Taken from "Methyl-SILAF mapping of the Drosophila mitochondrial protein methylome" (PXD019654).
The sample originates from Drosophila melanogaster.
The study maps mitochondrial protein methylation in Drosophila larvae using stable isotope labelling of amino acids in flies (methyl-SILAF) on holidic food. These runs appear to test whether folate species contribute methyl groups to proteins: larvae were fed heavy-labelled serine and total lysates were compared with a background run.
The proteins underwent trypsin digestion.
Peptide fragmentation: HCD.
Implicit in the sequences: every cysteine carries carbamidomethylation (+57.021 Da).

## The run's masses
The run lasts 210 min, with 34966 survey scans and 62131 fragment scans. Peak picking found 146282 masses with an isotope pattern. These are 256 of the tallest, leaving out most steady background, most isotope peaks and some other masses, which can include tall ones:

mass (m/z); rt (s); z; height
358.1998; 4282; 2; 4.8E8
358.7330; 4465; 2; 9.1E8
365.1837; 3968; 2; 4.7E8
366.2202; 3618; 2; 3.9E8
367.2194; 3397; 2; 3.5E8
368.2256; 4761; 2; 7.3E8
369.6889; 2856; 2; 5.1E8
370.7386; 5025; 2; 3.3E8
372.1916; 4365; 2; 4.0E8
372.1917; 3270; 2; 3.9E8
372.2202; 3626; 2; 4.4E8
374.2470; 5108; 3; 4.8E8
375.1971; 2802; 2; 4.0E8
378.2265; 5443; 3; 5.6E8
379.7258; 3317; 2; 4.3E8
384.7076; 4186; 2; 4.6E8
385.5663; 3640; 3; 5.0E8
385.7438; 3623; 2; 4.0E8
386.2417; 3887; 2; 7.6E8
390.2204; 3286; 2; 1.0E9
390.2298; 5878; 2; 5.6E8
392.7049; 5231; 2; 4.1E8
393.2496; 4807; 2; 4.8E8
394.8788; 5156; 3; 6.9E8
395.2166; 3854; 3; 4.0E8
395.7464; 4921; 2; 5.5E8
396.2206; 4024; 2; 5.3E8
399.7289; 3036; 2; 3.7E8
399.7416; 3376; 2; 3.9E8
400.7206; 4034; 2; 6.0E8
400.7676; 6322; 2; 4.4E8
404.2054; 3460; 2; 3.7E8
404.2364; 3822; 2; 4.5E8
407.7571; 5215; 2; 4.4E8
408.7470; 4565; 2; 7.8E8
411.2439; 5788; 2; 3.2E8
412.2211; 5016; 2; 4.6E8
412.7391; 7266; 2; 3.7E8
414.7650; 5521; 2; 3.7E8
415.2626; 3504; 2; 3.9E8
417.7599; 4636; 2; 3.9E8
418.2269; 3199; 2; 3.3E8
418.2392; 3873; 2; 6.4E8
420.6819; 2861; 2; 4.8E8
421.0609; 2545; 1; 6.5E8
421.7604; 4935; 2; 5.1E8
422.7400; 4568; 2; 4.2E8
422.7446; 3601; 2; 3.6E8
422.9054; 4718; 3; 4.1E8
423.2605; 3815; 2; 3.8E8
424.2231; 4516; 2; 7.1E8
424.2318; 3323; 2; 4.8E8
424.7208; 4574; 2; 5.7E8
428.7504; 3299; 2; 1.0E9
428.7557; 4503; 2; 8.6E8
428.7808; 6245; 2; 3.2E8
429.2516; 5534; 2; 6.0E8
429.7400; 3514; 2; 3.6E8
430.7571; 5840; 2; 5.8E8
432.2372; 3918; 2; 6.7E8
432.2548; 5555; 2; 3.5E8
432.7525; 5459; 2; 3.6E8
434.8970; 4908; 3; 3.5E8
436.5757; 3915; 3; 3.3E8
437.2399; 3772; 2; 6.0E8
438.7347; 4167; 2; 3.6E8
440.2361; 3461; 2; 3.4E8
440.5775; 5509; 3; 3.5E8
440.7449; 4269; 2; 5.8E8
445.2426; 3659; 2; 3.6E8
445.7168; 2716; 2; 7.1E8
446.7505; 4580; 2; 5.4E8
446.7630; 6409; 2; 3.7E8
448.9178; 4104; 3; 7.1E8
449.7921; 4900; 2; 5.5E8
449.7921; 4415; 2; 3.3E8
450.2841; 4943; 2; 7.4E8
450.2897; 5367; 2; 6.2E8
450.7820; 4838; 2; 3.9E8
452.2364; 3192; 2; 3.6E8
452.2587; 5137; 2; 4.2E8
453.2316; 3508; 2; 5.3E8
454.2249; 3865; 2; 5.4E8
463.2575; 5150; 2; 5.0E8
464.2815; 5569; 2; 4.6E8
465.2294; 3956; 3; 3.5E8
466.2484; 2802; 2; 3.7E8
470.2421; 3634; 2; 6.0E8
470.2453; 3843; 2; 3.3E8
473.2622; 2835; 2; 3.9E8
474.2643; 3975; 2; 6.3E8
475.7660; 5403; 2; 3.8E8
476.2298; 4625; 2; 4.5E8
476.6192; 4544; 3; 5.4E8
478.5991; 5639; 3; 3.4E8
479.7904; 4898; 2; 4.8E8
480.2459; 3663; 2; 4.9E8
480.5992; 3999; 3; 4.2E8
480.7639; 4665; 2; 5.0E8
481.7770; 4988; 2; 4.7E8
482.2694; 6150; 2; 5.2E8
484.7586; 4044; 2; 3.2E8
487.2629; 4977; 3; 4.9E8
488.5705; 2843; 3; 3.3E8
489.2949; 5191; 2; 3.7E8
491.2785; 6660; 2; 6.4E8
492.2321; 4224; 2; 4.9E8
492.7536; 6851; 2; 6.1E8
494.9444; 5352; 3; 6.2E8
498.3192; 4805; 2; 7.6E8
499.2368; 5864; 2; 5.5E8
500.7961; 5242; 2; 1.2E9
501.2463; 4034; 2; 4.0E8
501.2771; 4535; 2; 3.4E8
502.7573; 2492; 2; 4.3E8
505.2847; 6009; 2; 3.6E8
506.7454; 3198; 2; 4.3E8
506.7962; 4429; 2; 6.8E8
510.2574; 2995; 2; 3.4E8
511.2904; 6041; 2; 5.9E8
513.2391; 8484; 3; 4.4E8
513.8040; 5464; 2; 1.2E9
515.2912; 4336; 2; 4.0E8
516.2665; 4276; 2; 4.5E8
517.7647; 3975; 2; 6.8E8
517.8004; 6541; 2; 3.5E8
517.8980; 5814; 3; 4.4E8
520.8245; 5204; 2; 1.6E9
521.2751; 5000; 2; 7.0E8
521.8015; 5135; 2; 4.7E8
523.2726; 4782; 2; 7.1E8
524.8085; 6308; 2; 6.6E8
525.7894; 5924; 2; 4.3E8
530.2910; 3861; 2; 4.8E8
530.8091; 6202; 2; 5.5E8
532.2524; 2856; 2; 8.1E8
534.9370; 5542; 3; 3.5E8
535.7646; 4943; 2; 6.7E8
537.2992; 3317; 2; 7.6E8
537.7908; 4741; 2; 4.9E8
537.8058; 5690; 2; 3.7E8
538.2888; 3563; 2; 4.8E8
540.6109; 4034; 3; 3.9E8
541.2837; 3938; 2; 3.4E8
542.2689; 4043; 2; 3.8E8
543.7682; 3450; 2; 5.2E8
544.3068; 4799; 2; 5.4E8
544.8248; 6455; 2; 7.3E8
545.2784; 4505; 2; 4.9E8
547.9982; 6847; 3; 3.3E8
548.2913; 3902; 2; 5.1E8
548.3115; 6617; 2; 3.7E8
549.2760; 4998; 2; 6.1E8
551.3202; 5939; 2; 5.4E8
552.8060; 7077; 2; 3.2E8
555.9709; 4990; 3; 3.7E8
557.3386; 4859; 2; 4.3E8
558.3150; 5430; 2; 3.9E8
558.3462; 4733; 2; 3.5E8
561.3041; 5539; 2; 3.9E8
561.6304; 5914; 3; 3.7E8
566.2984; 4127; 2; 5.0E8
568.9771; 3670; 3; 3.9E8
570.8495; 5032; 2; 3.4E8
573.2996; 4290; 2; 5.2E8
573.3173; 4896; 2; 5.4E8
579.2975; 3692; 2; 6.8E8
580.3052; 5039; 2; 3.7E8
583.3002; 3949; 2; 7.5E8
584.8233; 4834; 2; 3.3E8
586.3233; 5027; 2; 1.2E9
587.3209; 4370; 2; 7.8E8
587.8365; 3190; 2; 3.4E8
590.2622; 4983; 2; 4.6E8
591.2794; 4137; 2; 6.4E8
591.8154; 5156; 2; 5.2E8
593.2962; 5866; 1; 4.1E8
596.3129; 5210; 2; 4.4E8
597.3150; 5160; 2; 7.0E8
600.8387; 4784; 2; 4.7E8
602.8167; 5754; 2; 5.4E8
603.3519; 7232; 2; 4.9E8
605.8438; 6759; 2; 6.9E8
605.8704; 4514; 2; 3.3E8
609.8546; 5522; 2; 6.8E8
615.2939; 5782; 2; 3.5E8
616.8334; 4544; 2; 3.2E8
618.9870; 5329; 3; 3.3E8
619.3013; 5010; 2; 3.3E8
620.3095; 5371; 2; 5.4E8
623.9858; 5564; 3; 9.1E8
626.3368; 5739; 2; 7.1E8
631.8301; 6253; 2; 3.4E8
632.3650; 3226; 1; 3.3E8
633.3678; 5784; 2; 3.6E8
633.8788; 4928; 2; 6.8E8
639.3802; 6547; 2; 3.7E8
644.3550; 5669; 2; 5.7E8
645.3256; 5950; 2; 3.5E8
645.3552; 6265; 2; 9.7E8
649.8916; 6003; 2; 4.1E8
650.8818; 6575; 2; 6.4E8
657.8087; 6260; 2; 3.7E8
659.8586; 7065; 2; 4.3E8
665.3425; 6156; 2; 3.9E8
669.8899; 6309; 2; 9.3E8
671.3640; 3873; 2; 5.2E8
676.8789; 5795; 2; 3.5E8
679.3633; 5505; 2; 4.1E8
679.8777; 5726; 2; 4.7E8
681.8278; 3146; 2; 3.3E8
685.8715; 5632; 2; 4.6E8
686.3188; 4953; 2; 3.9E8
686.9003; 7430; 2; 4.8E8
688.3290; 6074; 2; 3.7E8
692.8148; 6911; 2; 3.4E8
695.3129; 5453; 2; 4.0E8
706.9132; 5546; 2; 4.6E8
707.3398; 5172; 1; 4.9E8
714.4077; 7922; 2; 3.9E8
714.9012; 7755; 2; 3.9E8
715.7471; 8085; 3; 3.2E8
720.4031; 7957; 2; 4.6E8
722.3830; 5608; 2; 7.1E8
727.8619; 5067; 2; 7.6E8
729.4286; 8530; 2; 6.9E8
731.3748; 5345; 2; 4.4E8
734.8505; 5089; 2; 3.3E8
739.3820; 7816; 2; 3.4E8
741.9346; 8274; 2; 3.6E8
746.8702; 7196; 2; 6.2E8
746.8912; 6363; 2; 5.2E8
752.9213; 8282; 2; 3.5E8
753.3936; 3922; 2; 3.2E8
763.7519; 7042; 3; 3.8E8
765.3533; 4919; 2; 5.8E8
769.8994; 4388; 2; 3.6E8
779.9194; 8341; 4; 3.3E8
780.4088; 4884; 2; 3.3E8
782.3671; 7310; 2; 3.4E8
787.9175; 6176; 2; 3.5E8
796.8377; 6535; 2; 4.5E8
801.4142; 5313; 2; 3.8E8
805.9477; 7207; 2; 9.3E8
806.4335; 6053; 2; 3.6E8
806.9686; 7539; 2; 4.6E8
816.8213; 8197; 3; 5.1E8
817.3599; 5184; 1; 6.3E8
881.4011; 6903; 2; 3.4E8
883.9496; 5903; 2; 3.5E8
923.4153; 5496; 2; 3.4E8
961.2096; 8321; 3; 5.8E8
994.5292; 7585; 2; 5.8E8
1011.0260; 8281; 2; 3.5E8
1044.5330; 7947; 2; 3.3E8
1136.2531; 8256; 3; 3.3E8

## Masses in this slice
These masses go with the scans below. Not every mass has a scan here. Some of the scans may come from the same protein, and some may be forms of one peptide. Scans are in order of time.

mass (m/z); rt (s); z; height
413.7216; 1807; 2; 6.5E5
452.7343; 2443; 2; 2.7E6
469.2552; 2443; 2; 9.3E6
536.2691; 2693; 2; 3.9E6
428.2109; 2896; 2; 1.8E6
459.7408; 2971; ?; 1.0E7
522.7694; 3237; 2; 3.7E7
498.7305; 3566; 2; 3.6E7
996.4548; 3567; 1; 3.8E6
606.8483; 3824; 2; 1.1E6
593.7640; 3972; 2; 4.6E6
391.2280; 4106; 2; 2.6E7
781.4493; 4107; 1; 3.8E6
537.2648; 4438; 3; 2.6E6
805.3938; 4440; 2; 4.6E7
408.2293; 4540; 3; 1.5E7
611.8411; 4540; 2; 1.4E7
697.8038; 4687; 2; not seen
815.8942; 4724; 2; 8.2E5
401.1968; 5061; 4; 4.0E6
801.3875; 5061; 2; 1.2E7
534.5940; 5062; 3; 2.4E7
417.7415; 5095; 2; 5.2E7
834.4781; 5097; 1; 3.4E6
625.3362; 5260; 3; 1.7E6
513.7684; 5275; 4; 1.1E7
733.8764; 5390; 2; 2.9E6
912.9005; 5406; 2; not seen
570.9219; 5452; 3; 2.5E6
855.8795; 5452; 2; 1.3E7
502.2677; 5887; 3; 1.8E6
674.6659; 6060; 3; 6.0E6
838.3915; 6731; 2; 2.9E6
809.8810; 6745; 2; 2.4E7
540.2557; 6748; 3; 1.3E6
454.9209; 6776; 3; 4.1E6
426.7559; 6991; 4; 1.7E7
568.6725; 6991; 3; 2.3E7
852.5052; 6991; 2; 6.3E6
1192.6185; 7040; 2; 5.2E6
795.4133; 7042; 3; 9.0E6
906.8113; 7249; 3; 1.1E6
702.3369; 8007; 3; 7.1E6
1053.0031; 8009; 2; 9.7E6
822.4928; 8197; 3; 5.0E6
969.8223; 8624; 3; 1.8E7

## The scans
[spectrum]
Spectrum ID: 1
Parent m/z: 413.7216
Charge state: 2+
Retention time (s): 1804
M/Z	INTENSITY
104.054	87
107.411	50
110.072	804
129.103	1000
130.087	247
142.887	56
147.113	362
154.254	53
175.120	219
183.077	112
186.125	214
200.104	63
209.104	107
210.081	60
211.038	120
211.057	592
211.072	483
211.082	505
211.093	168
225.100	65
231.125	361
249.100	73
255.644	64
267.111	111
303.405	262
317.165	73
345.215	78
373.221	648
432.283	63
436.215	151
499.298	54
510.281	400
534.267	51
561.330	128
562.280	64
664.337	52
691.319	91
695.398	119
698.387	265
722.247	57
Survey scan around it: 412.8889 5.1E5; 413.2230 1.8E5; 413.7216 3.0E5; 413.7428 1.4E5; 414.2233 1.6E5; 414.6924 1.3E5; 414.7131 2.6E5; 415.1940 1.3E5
Peptide matches: {"MGKHPTR": "low, 60%"}
Source protein: BcDNA.GH08312 (Sap-r, Q9Y125), if the peptide is right
Ion assignments:
immonium M: 104.054
immonium H: 110.072
y1: 175.120
y4(2+): 255.644
b3: 317.165
y3: 373.221
b4-H2O: 436.215
y4: 510.281
y6: 695.398

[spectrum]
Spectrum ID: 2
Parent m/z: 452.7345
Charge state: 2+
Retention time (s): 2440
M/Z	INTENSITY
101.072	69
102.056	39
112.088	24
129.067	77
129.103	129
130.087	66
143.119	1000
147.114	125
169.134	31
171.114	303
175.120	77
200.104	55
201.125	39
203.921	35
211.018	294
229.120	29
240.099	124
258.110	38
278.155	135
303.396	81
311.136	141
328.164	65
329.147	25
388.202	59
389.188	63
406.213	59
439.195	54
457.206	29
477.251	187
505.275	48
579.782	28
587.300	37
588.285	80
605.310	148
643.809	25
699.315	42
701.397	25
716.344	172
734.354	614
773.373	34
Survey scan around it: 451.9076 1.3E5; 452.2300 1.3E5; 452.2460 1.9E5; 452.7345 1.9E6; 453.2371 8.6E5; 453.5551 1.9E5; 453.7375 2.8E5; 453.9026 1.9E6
Peptide matches: {"AVEQAQMK": "high, 99%"}
Source protein: BcDNA.GH08312 (Sap-r, Q9Y125)
Ion assignments:
immonium Q: 101.072
immonium E: 102.056
y1-H2O: 129.103
y1-NH3: 130.087
a2: 143.119
y1: 147.114
b2: 171.114
internal QA: 200.104
internal VE-CO: 201.125
internal VE: 229.120
internal EQ-H2O: 240.099
internal EQ: 258.110
y2: 278.155
internal EQA-H2O: 311.136
internal QAQ: 328.164
internal EQA: 329.147
y3-H2O: 388.202
y3-NH3: 389.188
y3: 406.213
internal EQAQ: 457.206
y4: 477.251
y5-NH3: 588.285
y5: 605.310
y6-H2O: 716.344
y6: 734.354

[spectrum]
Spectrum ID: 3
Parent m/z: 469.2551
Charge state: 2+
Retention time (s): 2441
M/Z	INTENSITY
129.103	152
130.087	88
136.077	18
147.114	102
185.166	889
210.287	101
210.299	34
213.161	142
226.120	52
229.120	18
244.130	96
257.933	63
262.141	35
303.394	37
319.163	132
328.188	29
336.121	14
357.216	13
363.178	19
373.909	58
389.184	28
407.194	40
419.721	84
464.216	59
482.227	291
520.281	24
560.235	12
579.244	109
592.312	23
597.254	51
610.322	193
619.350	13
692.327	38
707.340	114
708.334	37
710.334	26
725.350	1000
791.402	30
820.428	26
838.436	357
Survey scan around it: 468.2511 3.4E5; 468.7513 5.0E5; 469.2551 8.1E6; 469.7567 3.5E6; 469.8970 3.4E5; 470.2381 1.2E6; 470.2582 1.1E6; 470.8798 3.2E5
Peptide matches: {"VIDKYGDK": "high, 99%"}
Source protein: BcDNA.GH08312 (Sap-r, Q9Y125)
Ion assignments:
y1-H2O: 129.103
y1-NH3: 130.087
immonium Y: 136.077
y1: 147.114
a2: 185.166
b2: 213.161
internal ID: 229.120
y2-H2O: 244.130
y2: 262.141
y3: 319.163
b3: 328.188
internal YGD: 336.121
internal IDK: 357.216
y6(2+): 363.178
internal DKY: 407.194
y7(2+): 419.721
y4-H2O: 464.216
y4: 482.227
internal IDKY: 520.281
y5-H2O: 592.312
y5: 610.322
b5: 619.350
y6-H2O: 707.340
y6: 725.350
b7: 791.402
y7-H2O: 820.428
y7: 838.436

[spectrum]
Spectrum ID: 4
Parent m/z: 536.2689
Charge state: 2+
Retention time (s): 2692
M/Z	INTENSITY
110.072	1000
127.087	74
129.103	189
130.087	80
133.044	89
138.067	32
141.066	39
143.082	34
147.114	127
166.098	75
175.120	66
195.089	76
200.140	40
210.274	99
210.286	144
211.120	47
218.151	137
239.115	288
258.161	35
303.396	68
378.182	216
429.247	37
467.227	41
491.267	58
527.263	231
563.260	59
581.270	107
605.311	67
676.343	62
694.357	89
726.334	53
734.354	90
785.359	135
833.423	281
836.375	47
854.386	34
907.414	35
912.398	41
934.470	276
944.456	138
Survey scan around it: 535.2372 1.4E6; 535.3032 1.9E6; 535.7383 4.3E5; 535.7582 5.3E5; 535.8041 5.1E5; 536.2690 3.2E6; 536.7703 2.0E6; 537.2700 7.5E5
Peptide matches: {"HTVENICAK": "high, 99%"}
Source protein: BcDNA.GH08312 (Sap-r, Q9Y125)
Ion assignments:
immonium H: 110.072
y1-H2O: 129.103
y1-NH3: 130.087
immonium C(cam): 133.044
y1: 147.114
y2-H2O: 200.140
a2: 211.120
y2: 218.151
b2: 239.115
y3: 378.182
b4: 467.227
y4: 491.267
parent-H2O(2+): 527.263
b5-H2O: 563.260
b5: 581.270
y5: 605.311
b6-H2O: 676.343
b6: 694.357
y6: 734.354
y7: 833.423
b7-H2O: 836.375
b7: 854.386
b8-H2O: 907.414
y8: 934.470

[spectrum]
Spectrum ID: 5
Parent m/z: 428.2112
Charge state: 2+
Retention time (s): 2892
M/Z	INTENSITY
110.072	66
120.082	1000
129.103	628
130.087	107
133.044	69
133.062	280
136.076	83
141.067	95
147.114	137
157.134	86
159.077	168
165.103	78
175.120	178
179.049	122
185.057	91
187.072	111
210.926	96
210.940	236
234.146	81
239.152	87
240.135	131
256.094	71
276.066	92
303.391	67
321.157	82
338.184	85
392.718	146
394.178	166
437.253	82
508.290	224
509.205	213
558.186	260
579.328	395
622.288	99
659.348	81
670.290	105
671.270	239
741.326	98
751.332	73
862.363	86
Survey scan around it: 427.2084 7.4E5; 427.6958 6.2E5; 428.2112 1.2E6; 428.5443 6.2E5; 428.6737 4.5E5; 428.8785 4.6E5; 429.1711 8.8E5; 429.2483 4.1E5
Peptide matches: {"TTETEFK": "very low, 20%", "EYTDLSK": "very low, 5%"}
Source protein: BcDNA.GH08312 (Sap-r, Q9Y125), if the peptide is right
Ion assignments under the best match:
immonium F: 120.082
y1-H2O: 129.103
y1-NH3: 130.087
y1: 147.114

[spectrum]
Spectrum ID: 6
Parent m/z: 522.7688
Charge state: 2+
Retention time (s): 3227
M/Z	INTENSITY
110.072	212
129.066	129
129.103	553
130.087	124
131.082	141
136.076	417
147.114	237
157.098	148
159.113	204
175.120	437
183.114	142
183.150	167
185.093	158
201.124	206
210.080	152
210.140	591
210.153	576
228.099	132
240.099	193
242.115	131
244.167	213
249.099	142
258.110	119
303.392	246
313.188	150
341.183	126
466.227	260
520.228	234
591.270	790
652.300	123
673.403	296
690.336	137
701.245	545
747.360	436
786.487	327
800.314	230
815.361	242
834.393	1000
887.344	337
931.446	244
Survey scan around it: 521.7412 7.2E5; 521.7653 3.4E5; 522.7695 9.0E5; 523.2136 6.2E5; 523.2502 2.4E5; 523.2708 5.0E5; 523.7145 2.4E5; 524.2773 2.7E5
Peptide matches: {"LPSGVAGQCR": "high, 99%"}
Source protein: BcDNA.GH08312 (Sap-r, Q9Y125)
Ion assignments:
y1: 175.120
a2: 183.150
internal PSG: 242.115
internal PSGV: 341.183
y9(2+): 466.227
y4: 520.228
y5: 591.270
y6: 690.336
y7: 747.360
y8: 834.393
y9: 931.446

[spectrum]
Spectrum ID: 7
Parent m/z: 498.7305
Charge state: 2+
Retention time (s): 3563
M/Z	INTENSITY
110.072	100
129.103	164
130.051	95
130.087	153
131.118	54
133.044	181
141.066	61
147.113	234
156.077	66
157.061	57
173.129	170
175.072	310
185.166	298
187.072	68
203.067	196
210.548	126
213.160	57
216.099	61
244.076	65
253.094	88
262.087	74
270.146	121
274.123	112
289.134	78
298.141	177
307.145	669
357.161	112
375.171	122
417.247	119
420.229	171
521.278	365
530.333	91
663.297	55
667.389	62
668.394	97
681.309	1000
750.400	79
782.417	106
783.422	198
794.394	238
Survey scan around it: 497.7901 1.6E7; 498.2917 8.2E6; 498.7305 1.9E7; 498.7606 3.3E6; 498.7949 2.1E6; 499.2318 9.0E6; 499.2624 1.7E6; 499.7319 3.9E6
Peptide matches: {"DSICTICK": "high, 99%"}
Source protein: BcDNA.GH08312 (Sap-r, Q9Y125)
Ion assignments:
y1-H2O: 129.103
y1-NH3: 130.087
immonium C(cam): 133.044
y1: 147.113
a2: 175.072
b2: 203.067
internal CT-H2O: 244.076
internal CT: 262.087
internal IC: 274.123
y2-H2O: 289.134
b3-H2O: 298.141
y2: 307.145
internal ICT-H2O: 357.161
internal ICT: 375.171
y3: 420.229
y4: 521.278
y5-H2O: 663.297
y5: 681.309
y6: 794.394

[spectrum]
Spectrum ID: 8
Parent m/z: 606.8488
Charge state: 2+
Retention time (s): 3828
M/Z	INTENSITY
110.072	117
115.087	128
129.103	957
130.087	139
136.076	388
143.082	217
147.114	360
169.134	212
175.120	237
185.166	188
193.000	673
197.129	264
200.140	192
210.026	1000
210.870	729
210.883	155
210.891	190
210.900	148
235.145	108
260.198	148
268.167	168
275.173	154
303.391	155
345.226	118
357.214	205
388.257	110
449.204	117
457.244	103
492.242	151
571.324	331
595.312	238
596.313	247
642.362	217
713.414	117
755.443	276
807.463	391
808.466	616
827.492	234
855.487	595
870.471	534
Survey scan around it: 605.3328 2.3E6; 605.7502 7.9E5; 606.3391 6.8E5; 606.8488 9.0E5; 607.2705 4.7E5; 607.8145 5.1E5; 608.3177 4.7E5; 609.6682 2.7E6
Peptide matches: {"AAAKDLAPEGIR selected as M+1": "high, 99%"}
Source protein: Dehydrogenase/reductase 4 (Dhrs4, Q9VRJ4)
Ion assignments:
a2: 115.087
b2: 143.082
y1: 175.120
y3: 345.226
b5: 457.244
y5: 571.324
y6: 642.362
y7: 755.443
y8: 870.471

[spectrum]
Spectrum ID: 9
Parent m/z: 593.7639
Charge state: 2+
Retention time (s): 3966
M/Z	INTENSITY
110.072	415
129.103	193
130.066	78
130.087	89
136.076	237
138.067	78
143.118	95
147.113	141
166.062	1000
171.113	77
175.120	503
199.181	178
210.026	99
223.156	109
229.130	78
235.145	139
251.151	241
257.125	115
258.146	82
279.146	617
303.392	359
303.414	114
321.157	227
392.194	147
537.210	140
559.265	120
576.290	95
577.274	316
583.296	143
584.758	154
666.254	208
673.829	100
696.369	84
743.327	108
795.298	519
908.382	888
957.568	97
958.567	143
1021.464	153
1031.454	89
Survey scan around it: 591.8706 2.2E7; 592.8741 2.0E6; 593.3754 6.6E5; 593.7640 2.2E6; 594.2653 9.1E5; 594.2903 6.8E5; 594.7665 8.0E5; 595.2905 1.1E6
Peptide matches: {"[Formyl]-HILEESCDR": "fairly high, 90%"}
Source protein: BcDNA.GH08312 (Sap-r, Q9Y125)
Ion assignments:
immonium H: 110.072
a1: 138.067
b1: 166.062
y1: 175.120
a2: 251.151
b2: 279.146
y4: 537.210
parent-H2O(2+): 584.758
y5: 666.254
y6: 795.298
y7: 908.382
y8: 1021.464

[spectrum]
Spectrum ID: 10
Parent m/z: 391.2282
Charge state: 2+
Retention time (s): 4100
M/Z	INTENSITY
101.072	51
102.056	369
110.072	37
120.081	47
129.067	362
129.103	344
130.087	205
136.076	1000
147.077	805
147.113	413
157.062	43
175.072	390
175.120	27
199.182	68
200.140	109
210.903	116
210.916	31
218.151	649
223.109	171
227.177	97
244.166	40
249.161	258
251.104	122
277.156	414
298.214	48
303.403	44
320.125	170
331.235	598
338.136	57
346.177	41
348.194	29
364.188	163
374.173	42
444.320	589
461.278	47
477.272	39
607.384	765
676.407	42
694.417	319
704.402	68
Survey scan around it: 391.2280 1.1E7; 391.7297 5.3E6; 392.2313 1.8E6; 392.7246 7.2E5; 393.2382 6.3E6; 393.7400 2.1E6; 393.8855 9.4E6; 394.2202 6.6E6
Peptide matches: {"SSYLLAK": "high, 99%"}
Source protein: Dehydrogenase/reductase 4 (Dhrs4, Q9VRJ4)
Ion assignments:
y1-H2O: 129.103
y1-NH3: 130.087
immonium Y: 136.076
a2: 147.077
y1: 147.113
b2-H2O: 157.062
b2: 175.072
internal LL-CO: 199.182
y2-H2O: 200.140
y2: 218.151
internal SY-CO: 223.109
internal LL: 227.177
internal YL-CO: 249.161
internal SY: 251.104
internal YL: 277.156
internal LLA: 298.214
b3-H2O: 320.125
y3: 331.235
b3: 338.136
internal SYL-H2O: 346.177
internal SYL: 364.188
y4: 444.320
internal YLLA: 461.278
internal SYLL: 477.272
y5: 607.384
y6-H2O: 676.407
y6: 694.417

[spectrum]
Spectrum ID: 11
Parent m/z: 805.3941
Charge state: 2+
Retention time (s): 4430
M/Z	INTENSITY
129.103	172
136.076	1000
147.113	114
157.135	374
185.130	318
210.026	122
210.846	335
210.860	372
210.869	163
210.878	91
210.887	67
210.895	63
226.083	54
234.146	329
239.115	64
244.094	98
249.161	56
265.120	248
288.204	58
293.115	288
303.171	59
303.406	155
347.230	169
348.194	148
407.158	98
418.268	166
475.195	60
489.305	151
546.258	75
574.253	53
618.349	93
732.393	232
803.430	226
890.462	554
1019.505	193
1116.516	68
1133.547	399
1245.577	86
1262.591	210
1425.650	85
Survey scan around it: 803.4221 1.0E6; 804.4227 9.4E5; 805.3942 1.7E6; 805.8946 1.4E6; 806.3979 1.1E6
Peptide matches: {"ALYENESANEAALSK": "high, 99%"}
Source protein: Dehydrogenase/reductase 4 (Dhrs4, Q9VRJ4)
Ion assignments:
y1-H2O: 129.103
immonium Y: 136.076
y1: 147.113
a2: 157.135
b2: 185.130
internal EN-H2O: 226.083
y2: 234.146
internal EN: 244.094
internal YE-CO: 265.120
internal YE: 293.115
y3: 347.230
b3: 348.194
internal YEN: 407.158
y4: 418.268
y5: 489.305
b5-NH3: 574.253
y6: 618.349
y7: 732.393
y8: 803.430
y9: 890.462
y10: 1019.505
y11-NH3: 1116.516
y11: 1133.547
y12: 1262.591
y13: 1425.650

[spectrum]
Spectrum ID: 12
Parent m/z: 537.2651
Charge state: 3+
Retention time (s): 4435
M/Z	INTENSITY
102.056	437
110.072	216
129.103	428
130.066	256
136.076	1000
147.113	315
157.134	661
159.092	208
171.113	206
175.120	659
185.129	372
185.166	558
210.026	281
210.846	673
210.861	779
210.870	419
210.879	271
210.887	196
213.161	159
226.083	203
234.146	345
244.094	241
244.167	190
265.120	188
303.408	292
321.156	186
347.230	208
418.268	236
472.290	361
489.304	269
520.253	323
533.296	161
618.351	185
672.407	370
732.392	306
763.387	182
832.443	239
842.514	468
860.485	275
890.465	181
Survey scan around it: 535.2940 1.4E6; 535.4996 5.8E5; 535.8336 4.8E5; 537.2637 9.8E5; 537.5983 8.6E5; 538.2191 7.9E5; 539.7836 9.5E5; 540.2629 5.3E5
Same neutral mass as scan 11, at another charge and at about the same time. The peaks in common include that scan's y1, y2, y3, y4, y5, y6, y7 and y9.
Peptide matches: {"ALYENESANEAALSK": "high, 99%"}
Source protein: Dehydrogenase/reductase 4 (Dhrs4, Q9VRJ4)
Ion assignments:
immonium E: 102.056
y1-H2O: 129.103
immonium Y: 136.076
y1: 147.113
a2: 157.134
b2: 185.129
y2: 234.146
y3: 347.230
y4: 418.268
y5: 489.304
y6: 618.351
y7: 732.392
y9: 890.465

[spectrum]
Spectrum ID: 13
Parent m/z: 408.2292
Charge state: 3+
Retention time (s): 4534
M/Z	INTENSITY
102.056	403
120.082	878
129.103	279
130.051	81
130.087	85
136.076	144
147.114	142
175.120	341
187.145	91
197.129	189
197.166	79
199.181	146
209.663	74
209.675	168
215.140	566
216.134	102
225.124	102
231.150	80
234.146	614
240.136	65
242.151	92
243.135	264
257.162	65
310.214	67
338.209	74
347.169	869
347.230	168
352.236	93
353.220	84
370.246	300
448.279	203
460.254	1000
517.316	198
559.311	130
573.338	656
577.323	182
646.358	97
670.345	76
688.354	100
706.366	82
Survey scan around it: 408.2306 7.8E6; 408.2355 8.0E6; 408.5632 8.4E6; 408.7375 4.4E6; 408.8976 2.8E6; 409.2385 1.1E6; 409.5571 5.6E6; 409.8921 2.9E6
Peptide matches: {"KQLFEETISK": "high, 99%"}
Source protein: Dehydrogenase/reductase 4 (Dhrs4, Q9VRJ4)
Ion assignments:
immonium E: 102.056
immonium F: 120.082
y1-H2O: 129.103
y1-NH3: 130.087
y1: 147.114
y2-H2O: 216.134
y2: 234.146
b2-NH3: 240.136
b2: 257.162
y3: 347.230
b3-H2O: 352.236
b3-NH3: 353.220
b3: 370.246
y4: 448.279
b4: 517.316
y5-H2O: 559.311
y5: 577.323
b5: 646.358
y6-H2O: 688.354
y6: 706.366

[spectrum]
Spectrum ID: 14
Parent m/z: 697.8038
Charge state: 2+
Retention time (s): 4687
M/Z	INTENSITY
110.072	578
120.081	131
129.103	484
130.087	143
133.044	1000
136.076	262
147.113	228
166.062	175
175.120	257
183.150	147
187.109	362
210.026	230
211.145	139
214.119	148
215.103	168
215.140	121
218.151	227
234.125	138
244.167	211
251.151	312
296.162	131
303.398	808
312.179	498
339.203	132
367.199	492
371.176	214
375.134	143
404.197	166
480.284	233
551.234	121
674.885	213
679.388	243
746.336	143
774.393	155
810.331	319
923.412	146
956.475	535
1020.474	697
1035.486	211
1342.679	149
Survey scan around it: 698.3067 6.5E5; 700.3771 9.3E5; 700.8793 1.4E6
Peptide matches: {"DVCPLMQM[Oxidation]CPK": "fairly high, 95%"}
Source protein: BcDNA.GH08312 (Sap-r, Q9Y125)
Ion assignments:
y1-H2O: 129.103
y1-NH3: 130.087
immonium C(cam): 133.044
y1: 147.113
a2: 187.109
b2: 215.103
y2: 244.167
internal CPL: 371.176
b3: 375.134
y3: 404.197
y4: 551.234
y6-CH4SO: 746.336
y6: 810.331
y7: 923.412
y8-CH4SO: 956.475
y8: 1020.474

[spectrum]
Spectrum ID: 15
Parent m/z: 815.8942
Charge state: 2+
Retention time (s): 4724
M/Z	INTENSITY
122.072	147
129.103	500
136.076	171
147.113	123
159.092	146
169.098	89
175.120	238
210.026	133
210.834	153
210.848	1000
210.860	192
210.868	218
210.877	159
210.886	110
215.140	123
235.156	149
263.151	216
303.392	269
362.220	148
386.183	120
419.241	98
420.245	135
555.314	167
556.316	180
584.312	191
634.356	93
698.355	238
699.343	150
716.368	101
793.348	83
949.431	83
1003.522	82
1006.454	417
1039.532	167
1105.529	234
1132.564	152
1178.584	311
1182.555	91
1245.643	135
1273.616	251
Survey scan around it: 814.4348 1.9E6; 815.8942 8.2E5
Peptide matches: {"AATNPAVGGVLECDEK": "fairly high, 90%"}
Source protein: Dehydrogenase/reductase 4 (Dhrs4, Q9VRJ4)
Ion assignments:
y1-H2O: 129.103
y1: 147.113
y6: 793.348
y8: 949.431
y9: 1006.454
y10: 1105.529
y12: 1273.616

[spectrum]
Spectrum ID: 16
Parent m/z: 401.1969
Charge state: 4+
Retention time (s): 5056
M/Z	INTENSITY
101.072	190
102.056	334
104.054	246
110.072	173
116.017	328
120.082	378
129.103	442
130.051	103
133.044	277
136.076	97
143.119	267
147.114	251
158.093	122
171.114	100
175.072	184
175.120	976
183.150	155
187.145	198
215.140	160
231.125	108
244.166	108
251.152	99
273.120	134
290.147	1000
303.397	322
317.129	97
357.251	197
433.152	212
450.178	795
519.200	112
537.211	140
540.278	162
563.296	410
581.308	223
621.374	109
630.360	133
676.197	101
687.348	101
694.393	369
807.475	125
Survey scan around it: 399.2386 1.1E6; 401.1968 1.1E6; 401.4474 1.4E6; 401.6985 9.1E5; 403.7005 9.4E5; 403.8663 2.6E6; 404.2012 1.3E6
Against scan 9, the neutral mass is about 415.25 Da heavier. The peaks in common include scan 9's y1 and y4. Shifted by that mass: that scan's b1 to 581.308 (b5 here), b2 to 694.393 (b6 here).
Peptide matches: {"DSIKHILEESCDR": "high, 99%"}
Source protein: BcDNA.GH08312 (Sap-r, Q9Y125)
Ion assignments:
immonium E: 102.056
immonium H: 110.072
immonium C(cam): 133.044
y1-NH3: 158.093
a2: 175.072
y1: 175.120
internal HI: 251.152
y2-NH3: 273.120
y2: 290.147
y3-NH3: 433.152
y3: 450.178
y4-H2O: 519.200
y4: 537.211
b5-H2O: 563.296
b5: 581.308
b6: 694.393
b7: 807.475

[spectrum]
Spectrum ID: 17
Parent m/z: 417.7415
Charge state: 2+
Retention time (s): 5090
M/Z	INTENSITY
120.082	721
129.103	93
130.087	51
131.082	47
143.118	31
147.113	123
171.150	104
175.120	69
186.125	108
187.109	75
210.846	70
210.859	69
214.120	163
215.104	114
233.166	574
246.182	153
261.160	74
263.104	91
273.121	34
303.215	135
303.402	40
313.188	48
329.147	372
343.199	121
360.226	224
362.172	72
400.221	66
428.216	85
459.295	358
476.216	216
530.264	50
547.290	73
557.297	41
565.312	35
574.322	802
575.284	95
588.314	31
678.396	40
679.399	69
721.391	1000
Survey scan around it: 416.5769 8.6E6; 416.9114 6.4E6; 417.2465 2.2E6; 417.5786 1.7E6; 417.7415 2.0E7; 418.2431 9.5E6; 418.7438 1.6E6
Peptide matches: {"IFDVNVK": "high, 99%"}
Source protein: Dehydrogenase/reductase 4 (Dhrs4, Q9VRJ4)
Ion assignments:
immonium F: 120.082
y1-H2O: 129.103
y1-NH3: 130.087
y1: 147.113
internal VN-CO: 186.125
internal DV-CO: 187.109
internal VN: 214.120
internal DV: 215.104
a2: 233.166
y2: 246.182
b2: 261.160
internal FD: 263.104
internal VNV: 313.188
internal DVN: 329.147
y3-NH3: 343.199
y3: 360.226
internal FDV: 362.172
internal DVNV: 428.216
y4: 459.295
internal FDVN: 476.216
y5-NH3: 557.297
y5: 574.322
y6: 721.391

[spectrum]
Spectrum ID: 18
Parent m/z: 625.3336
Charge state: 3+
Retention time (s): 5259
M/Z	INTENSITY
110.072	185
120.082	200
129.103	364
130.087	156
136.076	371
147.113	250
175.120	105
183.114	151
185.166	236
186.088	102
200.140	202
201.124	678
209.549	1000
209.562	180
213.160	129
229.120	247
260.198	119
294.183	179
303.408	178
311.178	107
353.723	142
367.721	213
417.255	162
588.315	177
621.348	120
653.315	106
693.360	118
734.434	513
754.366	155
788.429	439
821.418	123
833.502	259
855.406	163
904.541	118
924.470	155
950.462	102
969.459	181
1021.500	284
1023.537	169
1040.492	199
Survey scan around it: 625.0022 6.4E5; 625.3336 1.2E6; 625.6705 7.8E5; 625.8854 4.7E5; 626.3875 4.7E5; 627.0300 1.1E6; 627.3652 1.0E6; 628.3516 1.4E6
Peptide matches: {"HLRDVLVANTTETEFK selected as M+1": "high, 99%"}
Source protein: BcDNA.GH08312 (Sap-r, Q9Y125)
Ion assignments:
immonium H: 110.072
immonium F: 120.082
y1-H2O: 129.103
y1-NH3: 130.087
y1: 147.113
y2: 294.183
b5(2+): 311.178
b6(2+): 367.721
b7(2+): 417.255
b5: 621.348
y5: 653.315
b6: 734.434
y6: 754.366
b7: 833.502
y7: 855.406
b8: 904.541
y8: 969.459
y9: 1040.492

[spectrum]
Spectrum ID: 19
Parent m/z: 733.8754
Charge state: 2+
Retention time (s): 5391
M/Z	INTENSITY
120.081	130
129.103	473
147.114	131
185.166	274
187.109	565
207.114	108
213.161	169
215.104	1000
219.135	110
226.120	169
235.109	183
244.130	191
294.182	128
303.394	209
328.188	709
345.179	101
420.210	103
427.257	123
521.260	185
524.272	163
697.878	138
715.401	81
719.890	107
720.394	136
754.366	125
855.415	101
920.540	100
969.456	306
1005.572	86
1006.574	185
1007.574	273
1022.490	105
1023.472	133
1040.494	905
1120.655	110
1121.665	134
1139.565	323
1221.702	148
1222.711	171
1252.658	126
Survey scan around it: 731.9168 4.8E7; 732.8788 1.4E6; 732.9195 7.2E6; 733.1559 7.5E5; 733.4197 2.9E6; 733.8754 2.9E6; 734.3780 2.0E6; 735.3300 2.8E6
Peptide matches: {"DVLVANTTETEFK": "high, 99%"}
Source protein: BcDNA.GH08312 (Sap-r, Q9Y125)
Ion assignments:
immonium F: 120.081
y1-H2O: 129.103
y1: 147.114
internal VL-CO: 185.166
a2: 187.109
internal VL: 213.161
b2: 215.104
y2: 294.182
b3: 328.188
b4: 427.257
y4: 524.272
y6: 754.366
y7: 855.415
y8: 969.456
y9-H2O: 1022.490
y9-NH3: 1023.472
y9: 1040.494
y10: 1139.565
y11: 1252.658

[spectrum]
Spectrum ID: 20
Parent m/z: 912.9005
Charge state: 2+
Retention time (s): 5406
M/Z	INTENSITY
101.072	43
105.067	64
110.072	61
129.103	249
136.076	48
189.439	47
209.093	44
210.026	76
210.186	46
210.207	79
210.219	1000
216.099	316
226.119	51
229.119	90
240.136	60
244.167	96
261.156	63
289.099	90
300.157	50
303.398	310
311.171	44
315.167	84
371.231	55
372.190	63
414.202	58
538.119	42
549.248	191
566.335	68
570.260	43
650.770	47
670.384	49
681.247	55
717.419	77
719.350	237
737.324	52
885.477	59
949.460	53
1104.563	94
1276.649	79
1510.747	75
Peptide matches: {"LDANGACCMIGICQKN": "fairly high, 90%"}
Source protein: BcDNA.GH08312 (Sap-r, Q9Y125)
Ion assignments:
immonium Q: 101.072
b2: 229.119
y2: 261.156
b3: 300.157
y3-NH3: 372.190
b4: 414.202
y4: 549.248
y6: 719.350

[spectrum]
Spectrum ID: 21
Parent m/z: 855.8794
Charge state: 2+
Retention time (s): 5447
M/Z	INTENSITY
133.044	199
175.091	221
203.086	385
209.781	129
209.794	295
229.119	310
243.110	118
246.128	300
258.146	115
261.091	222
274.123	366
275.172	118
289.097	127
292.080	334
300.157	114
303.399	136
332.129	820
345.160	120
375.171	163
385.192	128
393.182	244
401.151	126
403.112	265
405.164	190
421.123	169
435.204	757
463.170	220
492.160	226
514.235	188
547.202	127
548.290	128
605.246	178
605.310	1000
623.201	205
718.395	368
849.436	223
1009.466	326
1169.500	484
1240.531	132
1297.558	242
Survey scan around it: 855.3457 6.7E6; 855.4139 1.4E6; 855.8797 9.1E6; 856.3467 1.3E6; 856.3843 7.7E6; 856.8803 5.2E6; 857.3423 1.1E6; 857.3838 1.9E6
Relative to scan 20, this peptide measures about 114.04 Da lighter. Shared peaks include that scan's b2 and b3. Shifted by that mass: scan 20's y4 to 435.204 (y3 here), y6 to 605.310 (y5 here).
Peptide matches: {"LDANGACCMIGICQK": "high, 99%"}
Source protein: BcDNA.GH08312 (Sap-r, Q9Y125)
Ion assignments:
immonium C(cam): 133.044
b2: 229.119
internal ANG: 243.110
internal IC-CO: 246.128
y2-NH3: 258.146
internal IC: 274.123
y2: 275.172
internal CQ: 289.097
internal CM: 292.080
b3: 300.157
internal CMI: 405.164
y3: 435.204
y4: 548.290
y5: 605.310
y6: 718.395
y7: 849.436
y8: 1009.466
y9: 1169.500
y10: 1240.531
y11: 1297.558

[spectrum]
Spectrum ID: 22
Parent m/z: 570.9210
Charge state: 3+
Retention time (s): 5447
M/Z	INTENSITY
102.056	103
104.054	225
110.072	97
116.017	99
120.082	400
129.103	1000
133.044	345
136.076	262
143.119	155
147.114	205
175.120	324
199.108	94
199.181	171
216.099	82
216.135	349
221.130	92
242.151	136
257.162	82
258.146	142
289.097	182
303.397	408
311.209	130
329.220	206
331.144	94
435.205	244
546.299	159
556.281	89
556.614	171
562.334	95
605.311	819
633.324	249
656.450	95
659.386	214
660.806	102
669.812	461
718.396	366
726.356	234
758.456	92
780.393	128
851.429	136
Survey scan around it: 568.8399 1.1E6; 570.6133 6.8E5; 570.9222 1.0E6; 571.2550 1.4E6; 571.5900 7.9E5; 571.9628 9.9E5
The same neutral mass as scan 21, in a different charge state and at about the same time. Recurring here: that scan's y3, y5 and y6.
Peptide matches: {"LDANGACCMIGICQK": "fairly high, 90%"}
Source protein: BcDNA.GH08312 (Sap-r, Q9Y125)
Ion assignments:
immonium M: 104.054
y1-H2O: 129.103
immonium C(cam): 133.044
y1: 147.114
y2-H2O: 257.162
y2-NH3: 258.146
internal GAC: 289.097
internal GIC: 331.144
y3: 435.205
y5: 605.311
y6: 718.396

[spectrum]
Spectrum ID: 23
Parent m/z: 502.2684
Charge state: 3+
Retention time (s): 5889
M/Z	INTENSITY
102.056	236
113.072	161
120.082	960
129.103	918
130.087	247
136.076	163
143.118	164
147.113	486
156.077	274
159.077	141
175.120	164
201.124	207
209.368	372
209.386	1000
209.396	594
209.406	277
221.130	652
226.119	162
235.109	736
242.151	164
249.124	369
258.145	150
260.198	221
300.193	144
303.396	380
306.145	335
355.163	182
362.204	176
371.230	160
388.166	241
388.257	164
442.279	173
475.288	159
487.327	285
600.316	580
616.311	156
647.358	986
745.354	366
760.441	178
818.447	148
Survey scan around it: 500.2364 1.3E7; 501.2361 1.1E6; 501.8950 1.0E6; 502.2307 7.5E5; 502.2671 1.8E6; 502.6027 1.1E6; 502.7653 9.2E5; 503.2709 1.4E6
Peptide matches: {"DFKPQEICVQLK": "high, 99%"}
Source protein: BcDNA.GH08312 (Sap-r, Q9Y125)
Ion assignments:
immonium E: 102.056
immonium F: 120.082
y1-H2O: 129.103
y1-NH3: 130.087
y1: 147.113
a2: 235.109
y2: 260.198
internal PQE: 355.163
y3-NH3: 371.230
internal CVQ: 388.166
y3: 388.257
y4: 487.327
b5: 616.311
y5: 647.358
b6: 745.354
y6: 760.441

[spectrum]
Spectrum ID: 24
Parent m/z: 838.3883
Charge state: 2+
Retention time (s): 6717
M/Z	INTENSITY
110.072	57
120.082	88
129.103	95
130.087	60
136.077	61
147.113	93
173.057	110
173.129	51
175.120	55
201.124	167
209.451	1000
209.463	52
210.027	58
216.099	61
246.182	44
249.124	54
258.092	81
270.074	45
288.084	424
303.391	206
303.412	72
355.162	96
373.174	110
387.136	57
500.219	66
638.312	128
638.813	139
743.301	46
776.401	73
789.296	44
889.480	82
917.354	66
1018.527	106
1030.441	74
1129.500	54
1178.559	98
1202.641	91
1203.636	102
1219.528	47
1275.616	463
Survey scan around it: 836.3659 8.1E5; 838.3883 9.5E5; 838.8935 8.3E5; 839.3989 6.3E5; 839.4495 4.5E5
Peptide matches: {"GDDIPCELCEQLVK": "high, 99%"}
Source protein: BcDNA.GH08312 (Sap-r, Q9Y125)
Ion assignments:
y1-H2O: 129.103
y1-NH3: 130.087
y1: 147.113
b2: 173.057
y2: 246.182
b3-H2O: 270.074
b3: 288.084
internal PCE: 387.136
internal IPCE: 500.219
y10(2+): 638.312
y10(2+) iso1: 638.813
y6: 776.401
internal PCELCE: 789.296
y7: 889.480
y8: 1018.527
y9: 1178.559
y10: 1275.616

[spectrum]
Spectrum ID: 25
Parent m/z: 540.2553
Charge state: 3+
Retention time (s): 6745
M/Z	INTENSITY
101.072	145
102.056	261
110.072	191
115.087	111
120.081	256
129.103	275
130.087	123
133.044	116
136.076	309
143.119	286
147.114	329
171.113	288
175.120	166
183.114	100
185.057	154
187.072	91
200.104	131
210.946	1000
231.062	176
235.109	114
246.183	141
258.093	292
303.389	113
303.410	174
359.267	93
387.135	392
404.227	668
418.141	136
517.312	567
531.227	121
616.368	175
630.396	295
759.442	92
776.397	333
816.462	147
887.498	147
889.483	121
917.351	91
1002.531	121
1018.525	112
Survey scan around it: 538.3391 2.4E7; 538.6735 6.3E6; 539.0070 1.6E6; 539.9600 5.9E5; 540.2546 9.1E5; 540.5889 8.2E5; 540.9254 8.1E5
Relative to scan 24, this peptide measures about 57.02 Da lighter. Recurring here: scan 24's y1, y2, y6, y7 and y8. Moved by the same mass: scan 24's b3 to 231.062 (b2 here).
Peptide matches: {"DDIPCELCEQLVK": "high, 99%"}
Source protein: BcDNA.GH08312 (Sap-r, Q9Y125)
Ion assignments:
immonium Q: 101.072
immonium E: 102.056
y1-H2O: 129.103
y1-NH3: 130.087
immonium C(cam): 133.044
y1: 147.114
b2: 231.062
y2: 246.183
y3: 359.267
y5: 616.368
y6: 776.397
y7: 889.483
y8: 1018.525

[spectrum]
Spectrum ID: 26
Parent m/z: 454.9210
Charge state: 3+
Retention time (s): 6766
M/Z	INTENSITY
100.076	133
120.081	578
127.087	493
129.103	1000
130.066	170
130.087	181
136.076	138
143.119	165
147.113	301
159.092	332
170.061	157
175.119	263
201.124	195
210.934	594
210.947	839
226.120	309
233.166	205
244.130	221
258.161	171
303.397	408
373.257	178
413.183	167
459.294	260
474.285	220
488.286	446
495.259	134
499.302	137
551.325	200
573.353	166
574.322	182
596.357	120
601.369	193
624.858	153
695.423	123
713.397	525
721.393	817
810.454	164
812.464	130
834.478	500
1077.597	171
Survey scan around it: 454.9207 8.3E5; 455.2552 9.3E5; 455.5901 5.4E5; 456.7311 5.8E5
Relative to scan 17, the neutral mass is about 528.27 Da heavier. The peaks in common include scan 17's y1, y4, y5 and y6.
Peptide matches: {"VWDKIFDVNVK": "high, 99%"}
Source protein: Dehydrogenase/reductase 4 (Dhrs4, Q9VRJ4)
Ion assignments:
immonium F: 120.081
y1-H2O: 129.103
y1-NH3: 130.087
y1: 147.113
immonium W: 159.092
a2: 258.161
y4: 459.294
y5: 574.322
y6: 721.393
y7: 834.478
y9: 1077.597

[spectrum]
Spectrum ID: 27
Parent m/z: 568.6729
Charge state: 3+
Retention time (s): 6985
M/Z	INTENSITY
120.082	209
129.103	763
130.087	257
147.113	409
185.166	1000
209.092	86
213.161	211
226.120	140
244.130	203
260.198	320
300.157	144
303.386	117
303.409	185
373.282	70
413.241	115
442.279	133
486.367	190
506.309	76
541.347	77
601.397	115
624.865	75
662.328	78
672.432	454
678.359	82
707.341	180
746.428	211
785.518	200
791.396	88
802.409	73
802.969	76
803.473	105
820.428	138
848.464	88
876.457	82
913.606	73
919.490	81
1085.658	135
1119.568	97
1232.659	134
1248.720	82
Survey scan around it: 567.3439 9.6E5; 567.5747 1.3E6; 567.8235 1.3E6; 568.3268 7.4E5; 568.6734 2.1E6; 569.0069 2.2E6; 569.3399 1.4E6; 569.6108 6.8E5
Compared with scan 3, the neutral mass is about 766.50 Da heavier. Shared peaks include scan 3's b2, b7 and y1. Shifted by that mass, divided by the ion's charge: scan 3's y3 to 1085.658 (y10 here), y4 to 1248.720 (y11 here), y6(2+) to 746.428 (y13(2+) here), y7(2+) to 802.969 (y14(2+) here).
Peptide matches: {"VIDKYGDKIADLLLK": "high, 99%"}
Source protein: BcDNA.GH08312 (Sap-r, Q9Y125)
Ion assignments:
y1-H2O: 129.103
y1-NH3: 130.087
y1: 147.113
a2: 185.166
b2: 213.161
internal DK: 244.130
y2: 260.198
internal IAD: 300.157
y3: 373.282
internal IADL: 413.241
y4: 486.367
y9-NH3(2+): 506.309
y5: 601.397
y11(2+): 624.865
y6: 672.432
y13(2+): 746.428
y7: 785.518
b7: 791.396
y14(2+): 802.969
y14(2+) iso1: 803.473
y8: 913.606
b8: 919.490
y10: 1085.658
y11: 1248.720

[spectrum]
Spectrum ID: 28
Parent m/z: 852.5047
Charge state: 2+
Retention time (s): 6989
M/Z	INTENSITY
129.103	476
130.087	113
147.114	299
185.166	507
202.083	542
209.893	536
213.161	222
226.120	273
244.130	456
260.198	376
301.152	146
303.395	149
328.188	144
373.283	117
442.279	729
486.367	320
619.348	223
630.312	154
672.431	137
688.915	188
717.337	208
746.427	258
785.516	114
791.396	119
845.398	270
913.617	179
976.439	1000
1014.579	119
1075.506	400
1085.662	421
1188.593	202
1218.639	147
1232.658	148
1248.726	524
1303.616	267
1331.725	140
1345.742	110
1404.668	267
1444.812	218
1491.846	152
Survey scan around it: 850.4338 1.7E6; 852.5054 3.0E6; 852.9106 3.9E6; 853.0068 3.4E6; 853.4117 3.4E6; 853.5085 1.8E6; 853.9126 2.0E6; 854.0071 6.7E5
Same neutral mass as scan 27, at another charge and at about the same time. Recurring here: scan 27's y3, y4, y6, y7, y8, y10, y11 and y13(2+).
Peptide matches: {"VIDKYGDKIADLLLK": "high, 99%"}
Source protein: BcDNA.GH08312 (Sap-r, Q9Y125)
Ion assignments:
y1-H2O: 129.103
y1-NH3: 130.087
y1: 147.114
a2: 185.166
b2: 213.161
internal DK: 244.130
y2: 260.198
b3: 328.188
y3: 373.283
y4: 486.367
b5: 619.348
y6: 672.431
y12(2+): 688.915
y13(2+): 746.427
y7: 785.516
b7: 791.396
y8: 913.617
y10: 1085.662
b11: 1218.639
y11: 1248.726
b12: 1331.725
b13: 1444.812
y13: 1491.846
Apparently also in the isolation window: SNVTDLVMQCDPLGR, 2+, precursor 852.91. Ions: b2 202.083, b3 301.152, y4 442.279, b6 630.312, y6 717.337, y7 845.398, y8 976.439, y9 1075.506, y10 1188.593, y11 1303.616, y12 1404.668

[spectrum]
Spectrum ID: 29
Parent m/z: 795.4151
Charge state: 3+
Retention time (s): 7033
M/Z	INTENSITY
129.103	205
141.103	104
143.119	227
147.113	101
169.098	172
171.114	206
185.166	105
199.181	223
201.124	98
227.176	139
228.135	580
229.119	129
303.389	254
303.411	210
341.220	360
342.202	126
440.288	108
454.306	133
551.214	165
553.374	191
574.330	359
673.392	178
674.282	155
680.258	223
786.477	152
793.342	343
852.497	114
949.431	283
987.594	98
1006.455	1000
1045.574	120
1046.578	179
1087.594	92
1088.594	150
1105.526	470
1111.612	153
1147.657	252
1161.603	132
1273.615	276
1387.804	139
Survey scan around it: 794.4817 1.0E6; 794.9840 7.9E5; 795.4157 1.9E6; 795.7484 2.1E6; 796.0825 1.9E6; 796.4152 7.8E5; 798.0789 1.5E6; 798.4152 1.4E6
Relative to scan 15, this peptide measures about 753.45 Da heavier. Recurring here: scan 15's y1, y6, y8, y9, y10 and y12.
Peptide matches: {"LNILVSNAATNPAVGGVLECDEK": "high, 99%"}
Source protein: Dehydrogenase/reductase 4 (Dhrs4, Q9VRJ4)
Ion assignments:
y1-H2O: 129.103
internal PA-CO: 141.103
internal AV-CO: 143.119
y1: 147.113
internal PA: 169.098
internal AV: 171.114
internal IL-CO: 199.181
internal IL: 227.176
b2: 228.135
b3: 341.220
internal VLE: 342.202
internal NILV: 440.288
b4: 454.306
y4: 551.214
b5: 553.374
y5: 680.258
y6: 793.342
y8: 949.431
y9: 1006.455
y10: 1105.526
b11: 1111.612
y12: 1273.615

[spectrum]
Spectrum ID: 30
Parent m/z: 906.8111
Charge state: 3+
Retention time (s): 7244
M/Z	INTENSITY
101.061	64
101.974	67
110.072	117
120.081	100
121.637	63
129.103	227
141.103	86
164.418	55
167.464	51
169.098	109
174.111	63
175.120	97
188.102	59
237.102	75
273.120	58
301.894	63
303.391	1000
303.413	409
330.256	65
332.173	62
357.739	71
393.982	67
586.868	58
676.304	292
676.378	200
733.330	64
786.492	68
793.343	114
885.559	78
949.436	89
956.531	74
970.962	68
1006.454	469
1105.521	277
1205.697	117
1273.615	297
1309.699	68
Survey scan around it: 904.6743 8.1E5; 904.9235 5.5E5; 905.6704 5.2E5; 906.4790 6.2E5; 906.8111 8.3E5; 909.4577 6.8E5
Peptide matches: {"FGKLNILVSNAATNPAVGGVLECDEK selected as M+2": "fairly high, 85%"}
Source protein: Dehydrogenase/reductase 4 (Dhrs4, Q9VRJ4)
Ion assignments:
immonium F: 120.081
y1-H2O: 129.103
internal SNA: 273.120
b7: 786.492
y6: 793.343
b8: 885.559
y8: 949.436
y9: 1006.454
y10: 1105.521
y12: 1273.615

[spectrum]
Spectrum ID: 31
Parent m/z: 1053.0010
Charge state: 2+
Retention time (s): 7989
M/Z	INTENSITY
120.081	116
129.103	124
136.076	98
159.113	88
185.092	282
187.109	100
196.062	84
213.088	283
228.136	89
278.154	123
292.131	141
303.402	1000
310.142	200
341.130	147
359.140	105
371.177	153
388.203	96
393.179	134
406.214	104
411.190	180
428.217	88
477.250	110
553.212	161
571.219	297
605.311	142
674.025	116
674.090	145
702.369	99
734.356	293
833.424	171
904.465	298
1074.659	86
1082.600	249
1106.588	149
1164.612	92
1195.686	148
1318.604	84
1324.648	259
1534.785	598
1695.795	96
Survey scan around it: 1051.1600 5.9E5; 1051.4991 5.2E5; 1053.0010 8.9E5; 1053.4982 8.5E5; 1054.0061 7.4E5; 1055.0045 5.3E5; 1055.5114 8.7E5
Relative to scan 2, the neutral mass is about 1200.53 Da heavier. Shared peaks include scan 2's y2, y3, y4, y5 and y6.
Peptide matches: {"DPPTCPLCLFAVEQAQMK": "high, 99%"}
Source protein: BcDNA.GH08312 (Sap-r, Q9Y125)
Ion assignments:
immonium F: 120.081
y1-H2O: 129.103
a2: 185.092
b2: 213.088
y2: 278.154
b3-H2O: 292.131
b3: 310.142
internal PTC-H2O: 341.130
internal PTC: 359.140
internal CPL: 371.177
y3-H2O: 388.203
b4-H2O: 393.179
y3: 406.214
b4: 411.190
internal AVEQ: 428.217
y4: 477.250
b5-H2O: 553.212
b5: 571.219
y5: 605.311
internal PLCLFA: 702.369
y6: 734.356
y7: 833.424
y8: 904.465
y10: 1164.612
y11: 1324.648
y13: 1534.785

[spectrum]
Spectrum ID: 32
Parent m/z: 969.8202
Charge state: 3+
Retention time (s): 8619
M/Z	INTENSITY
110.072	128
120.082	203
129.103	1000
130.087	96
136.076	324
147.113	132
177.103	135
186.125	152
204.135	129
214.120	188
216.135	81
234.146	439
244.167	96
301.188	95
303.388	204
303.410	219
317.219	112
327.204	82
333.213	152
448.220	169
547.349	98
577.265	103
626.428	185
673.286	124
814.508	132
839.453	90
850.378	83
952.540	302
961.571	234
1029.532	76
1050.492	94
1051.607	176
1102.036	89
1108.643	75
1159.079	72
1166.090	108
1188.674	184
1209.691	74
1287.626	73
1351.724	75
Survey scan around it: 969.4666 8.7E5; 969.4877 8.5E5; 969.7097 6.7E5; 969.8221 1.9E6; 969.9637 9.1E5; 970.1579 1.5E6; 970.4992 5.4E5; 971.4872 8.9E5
Peptide matches: {"GFKDECLSIVDQYYHVIYETLVSK selected as M+1": "fairly high, 85%"}
Source protein: BcDNA.GH08312 (Sap-r, Q9Y125)
Ion assignments:
immonium H: 110.072
immonium F: 120.082
y1-H2O: 129.103
y1-NH3: 130.087
immonium Y: 136.076
y1: 147.113
a2: 177.103
y2-H2O: 216.135
y2: 234.146
y3: 333.213
b4: 448.220
y5: 547.349
b5: 577.265
y7: 839.453
b7: 850.378
y8: 952.540
b9: 1050.492
y9: 1051.607
y10: 1188.674
b21(2+): 1287.626
y11: 1351.724

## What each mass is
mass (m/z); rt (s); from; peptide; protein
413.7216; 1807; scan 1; MGKHPTR (uncertain); Sap-r, if the peptide is right
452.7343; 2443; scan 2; AVEQAQMK; Sap-r
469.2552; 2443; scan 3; VIDKYGDK; Sap-r
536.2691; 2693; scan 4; HTVENICAK; Sap-r
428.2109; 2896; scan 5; TTETEFK (only a guess); Sap-r, if the peptide is right
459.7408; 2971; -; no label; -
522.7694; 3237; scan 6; LPSGVAGQCR; Sap-r
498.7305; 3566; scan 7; DSICTICK; Sap-r
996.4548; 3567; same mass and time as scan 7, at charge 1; DSICTICK; Sap-r
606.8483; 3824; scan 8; AAAKDLAPEGIR selected as M+1; Dhrs4
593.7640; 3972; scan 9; [Formyl]-HILEESCDR; Sap-r
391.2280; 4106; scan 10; SSYLLAK; Dhrs4
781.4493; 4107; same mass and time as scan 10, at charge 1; SSYLLAK; Dhrs4
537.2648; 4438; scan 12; ALYENESANEAALSK; Dhrs4
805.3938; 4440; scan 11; ALYENESANEAALSK; Dhrs4
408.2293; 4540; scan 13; KQLFEETISK; Dhrs4
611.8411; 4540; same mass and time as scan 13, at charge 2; KQLFEETISK; Dhrs4
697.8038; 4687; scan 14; DVCPLMQM[Oxidation]CPK; Sap-r
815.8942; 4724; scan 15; AATNPAVGGVLECDEK; Dhrs4
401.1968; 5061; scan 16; DSIKHILEESCDR; Sap-r
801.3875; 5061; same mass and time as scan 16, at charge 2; DSIKHILEESCDR; Sap-r
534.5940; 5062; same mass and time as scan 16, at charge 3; DSIKHILEESCDR; Sap-r
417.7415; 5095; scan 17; IFDVNVK; Dhrs4
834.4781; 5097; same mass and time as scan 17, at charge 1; IFDVNVK; Dhrs4
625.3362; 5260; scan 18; HLRDVLVANTTETEFK selected as M+1; Sap-r
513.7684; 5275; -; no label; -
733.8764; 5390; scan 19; DVLVANTTETEFK; Sap-r
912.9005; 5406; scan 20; LDANGACCMIGICQKN; Sap-r
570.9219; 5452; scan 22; LDANGACCMIGICQK; Sap-r
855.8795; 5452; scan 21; LDANGACCMIGICQK; Sap-r
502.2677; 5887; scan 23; DFKPQEICVQLK; Sap-r
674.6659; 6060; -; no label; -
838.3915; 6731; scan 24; GDDIPCELCEQLVK; Sap-r
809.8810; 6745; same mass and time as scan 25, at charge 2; DDIPCELCEQLVK; Sap-r
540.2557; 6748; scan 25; DDIPCELCEQLVK; Sap-r
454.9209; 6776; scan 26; VWDKIFDVNVK; Dhrs4
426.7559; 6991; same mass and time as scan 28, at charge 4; VIDKYGDKIADLLLK; Sap-r
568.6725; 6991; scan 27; VIDKYGDKIADLLLK; Sap-r
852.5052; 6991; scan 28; VIDKYGDKIADLLLK; Sap-r
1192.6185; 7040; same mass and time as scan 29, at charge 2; LNILVSNAATNPAVGGVLECDEK; Dhrs4
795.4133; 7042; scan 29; LNILVSNAATNPAVGGVLECDEK; Dhrs4
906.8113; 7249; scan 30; FGKLNILVSNAATNPAVGGVLECDEK selected as M+2; Dhrs4
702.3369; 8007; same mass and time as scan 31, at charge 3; DPPTCPLCLFAVEQAQMK; Sap-r
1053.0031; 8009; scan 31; DPPTCPLCLFAVEQAQMK; Sap-r
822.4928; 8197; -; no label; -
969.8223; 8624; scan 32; GFKDECLSIVDQYYHVIYETLVSK selected as M+1; Sap-r

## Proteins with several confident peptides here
- Scans 2, 3, 4, 6, 7, 9, 14, 16, 18, 19, 20, 21, 22, 23, 24, 25, 27, 28, 31 and 32: 18 peptides of BcDNA.GH08312 (Sap-r, Q9Y125). These scans cover residues 69-76, 282-311, 323-362, 462-480, 502-512, 533-550, 597-608, 687-699 and 711-725 of its 953 residues. Scans 1 and 5 may belong here too.
- Scans 8, 10, 11, 12, 13, 15, 17, 26, 29 and 30: 9 peptides of Dehydrogenase/reductase 4 (Dhrs4, Q9VRJ4). These scans cover residues 136-189, 234-245 and 261-275 of its 317 residues.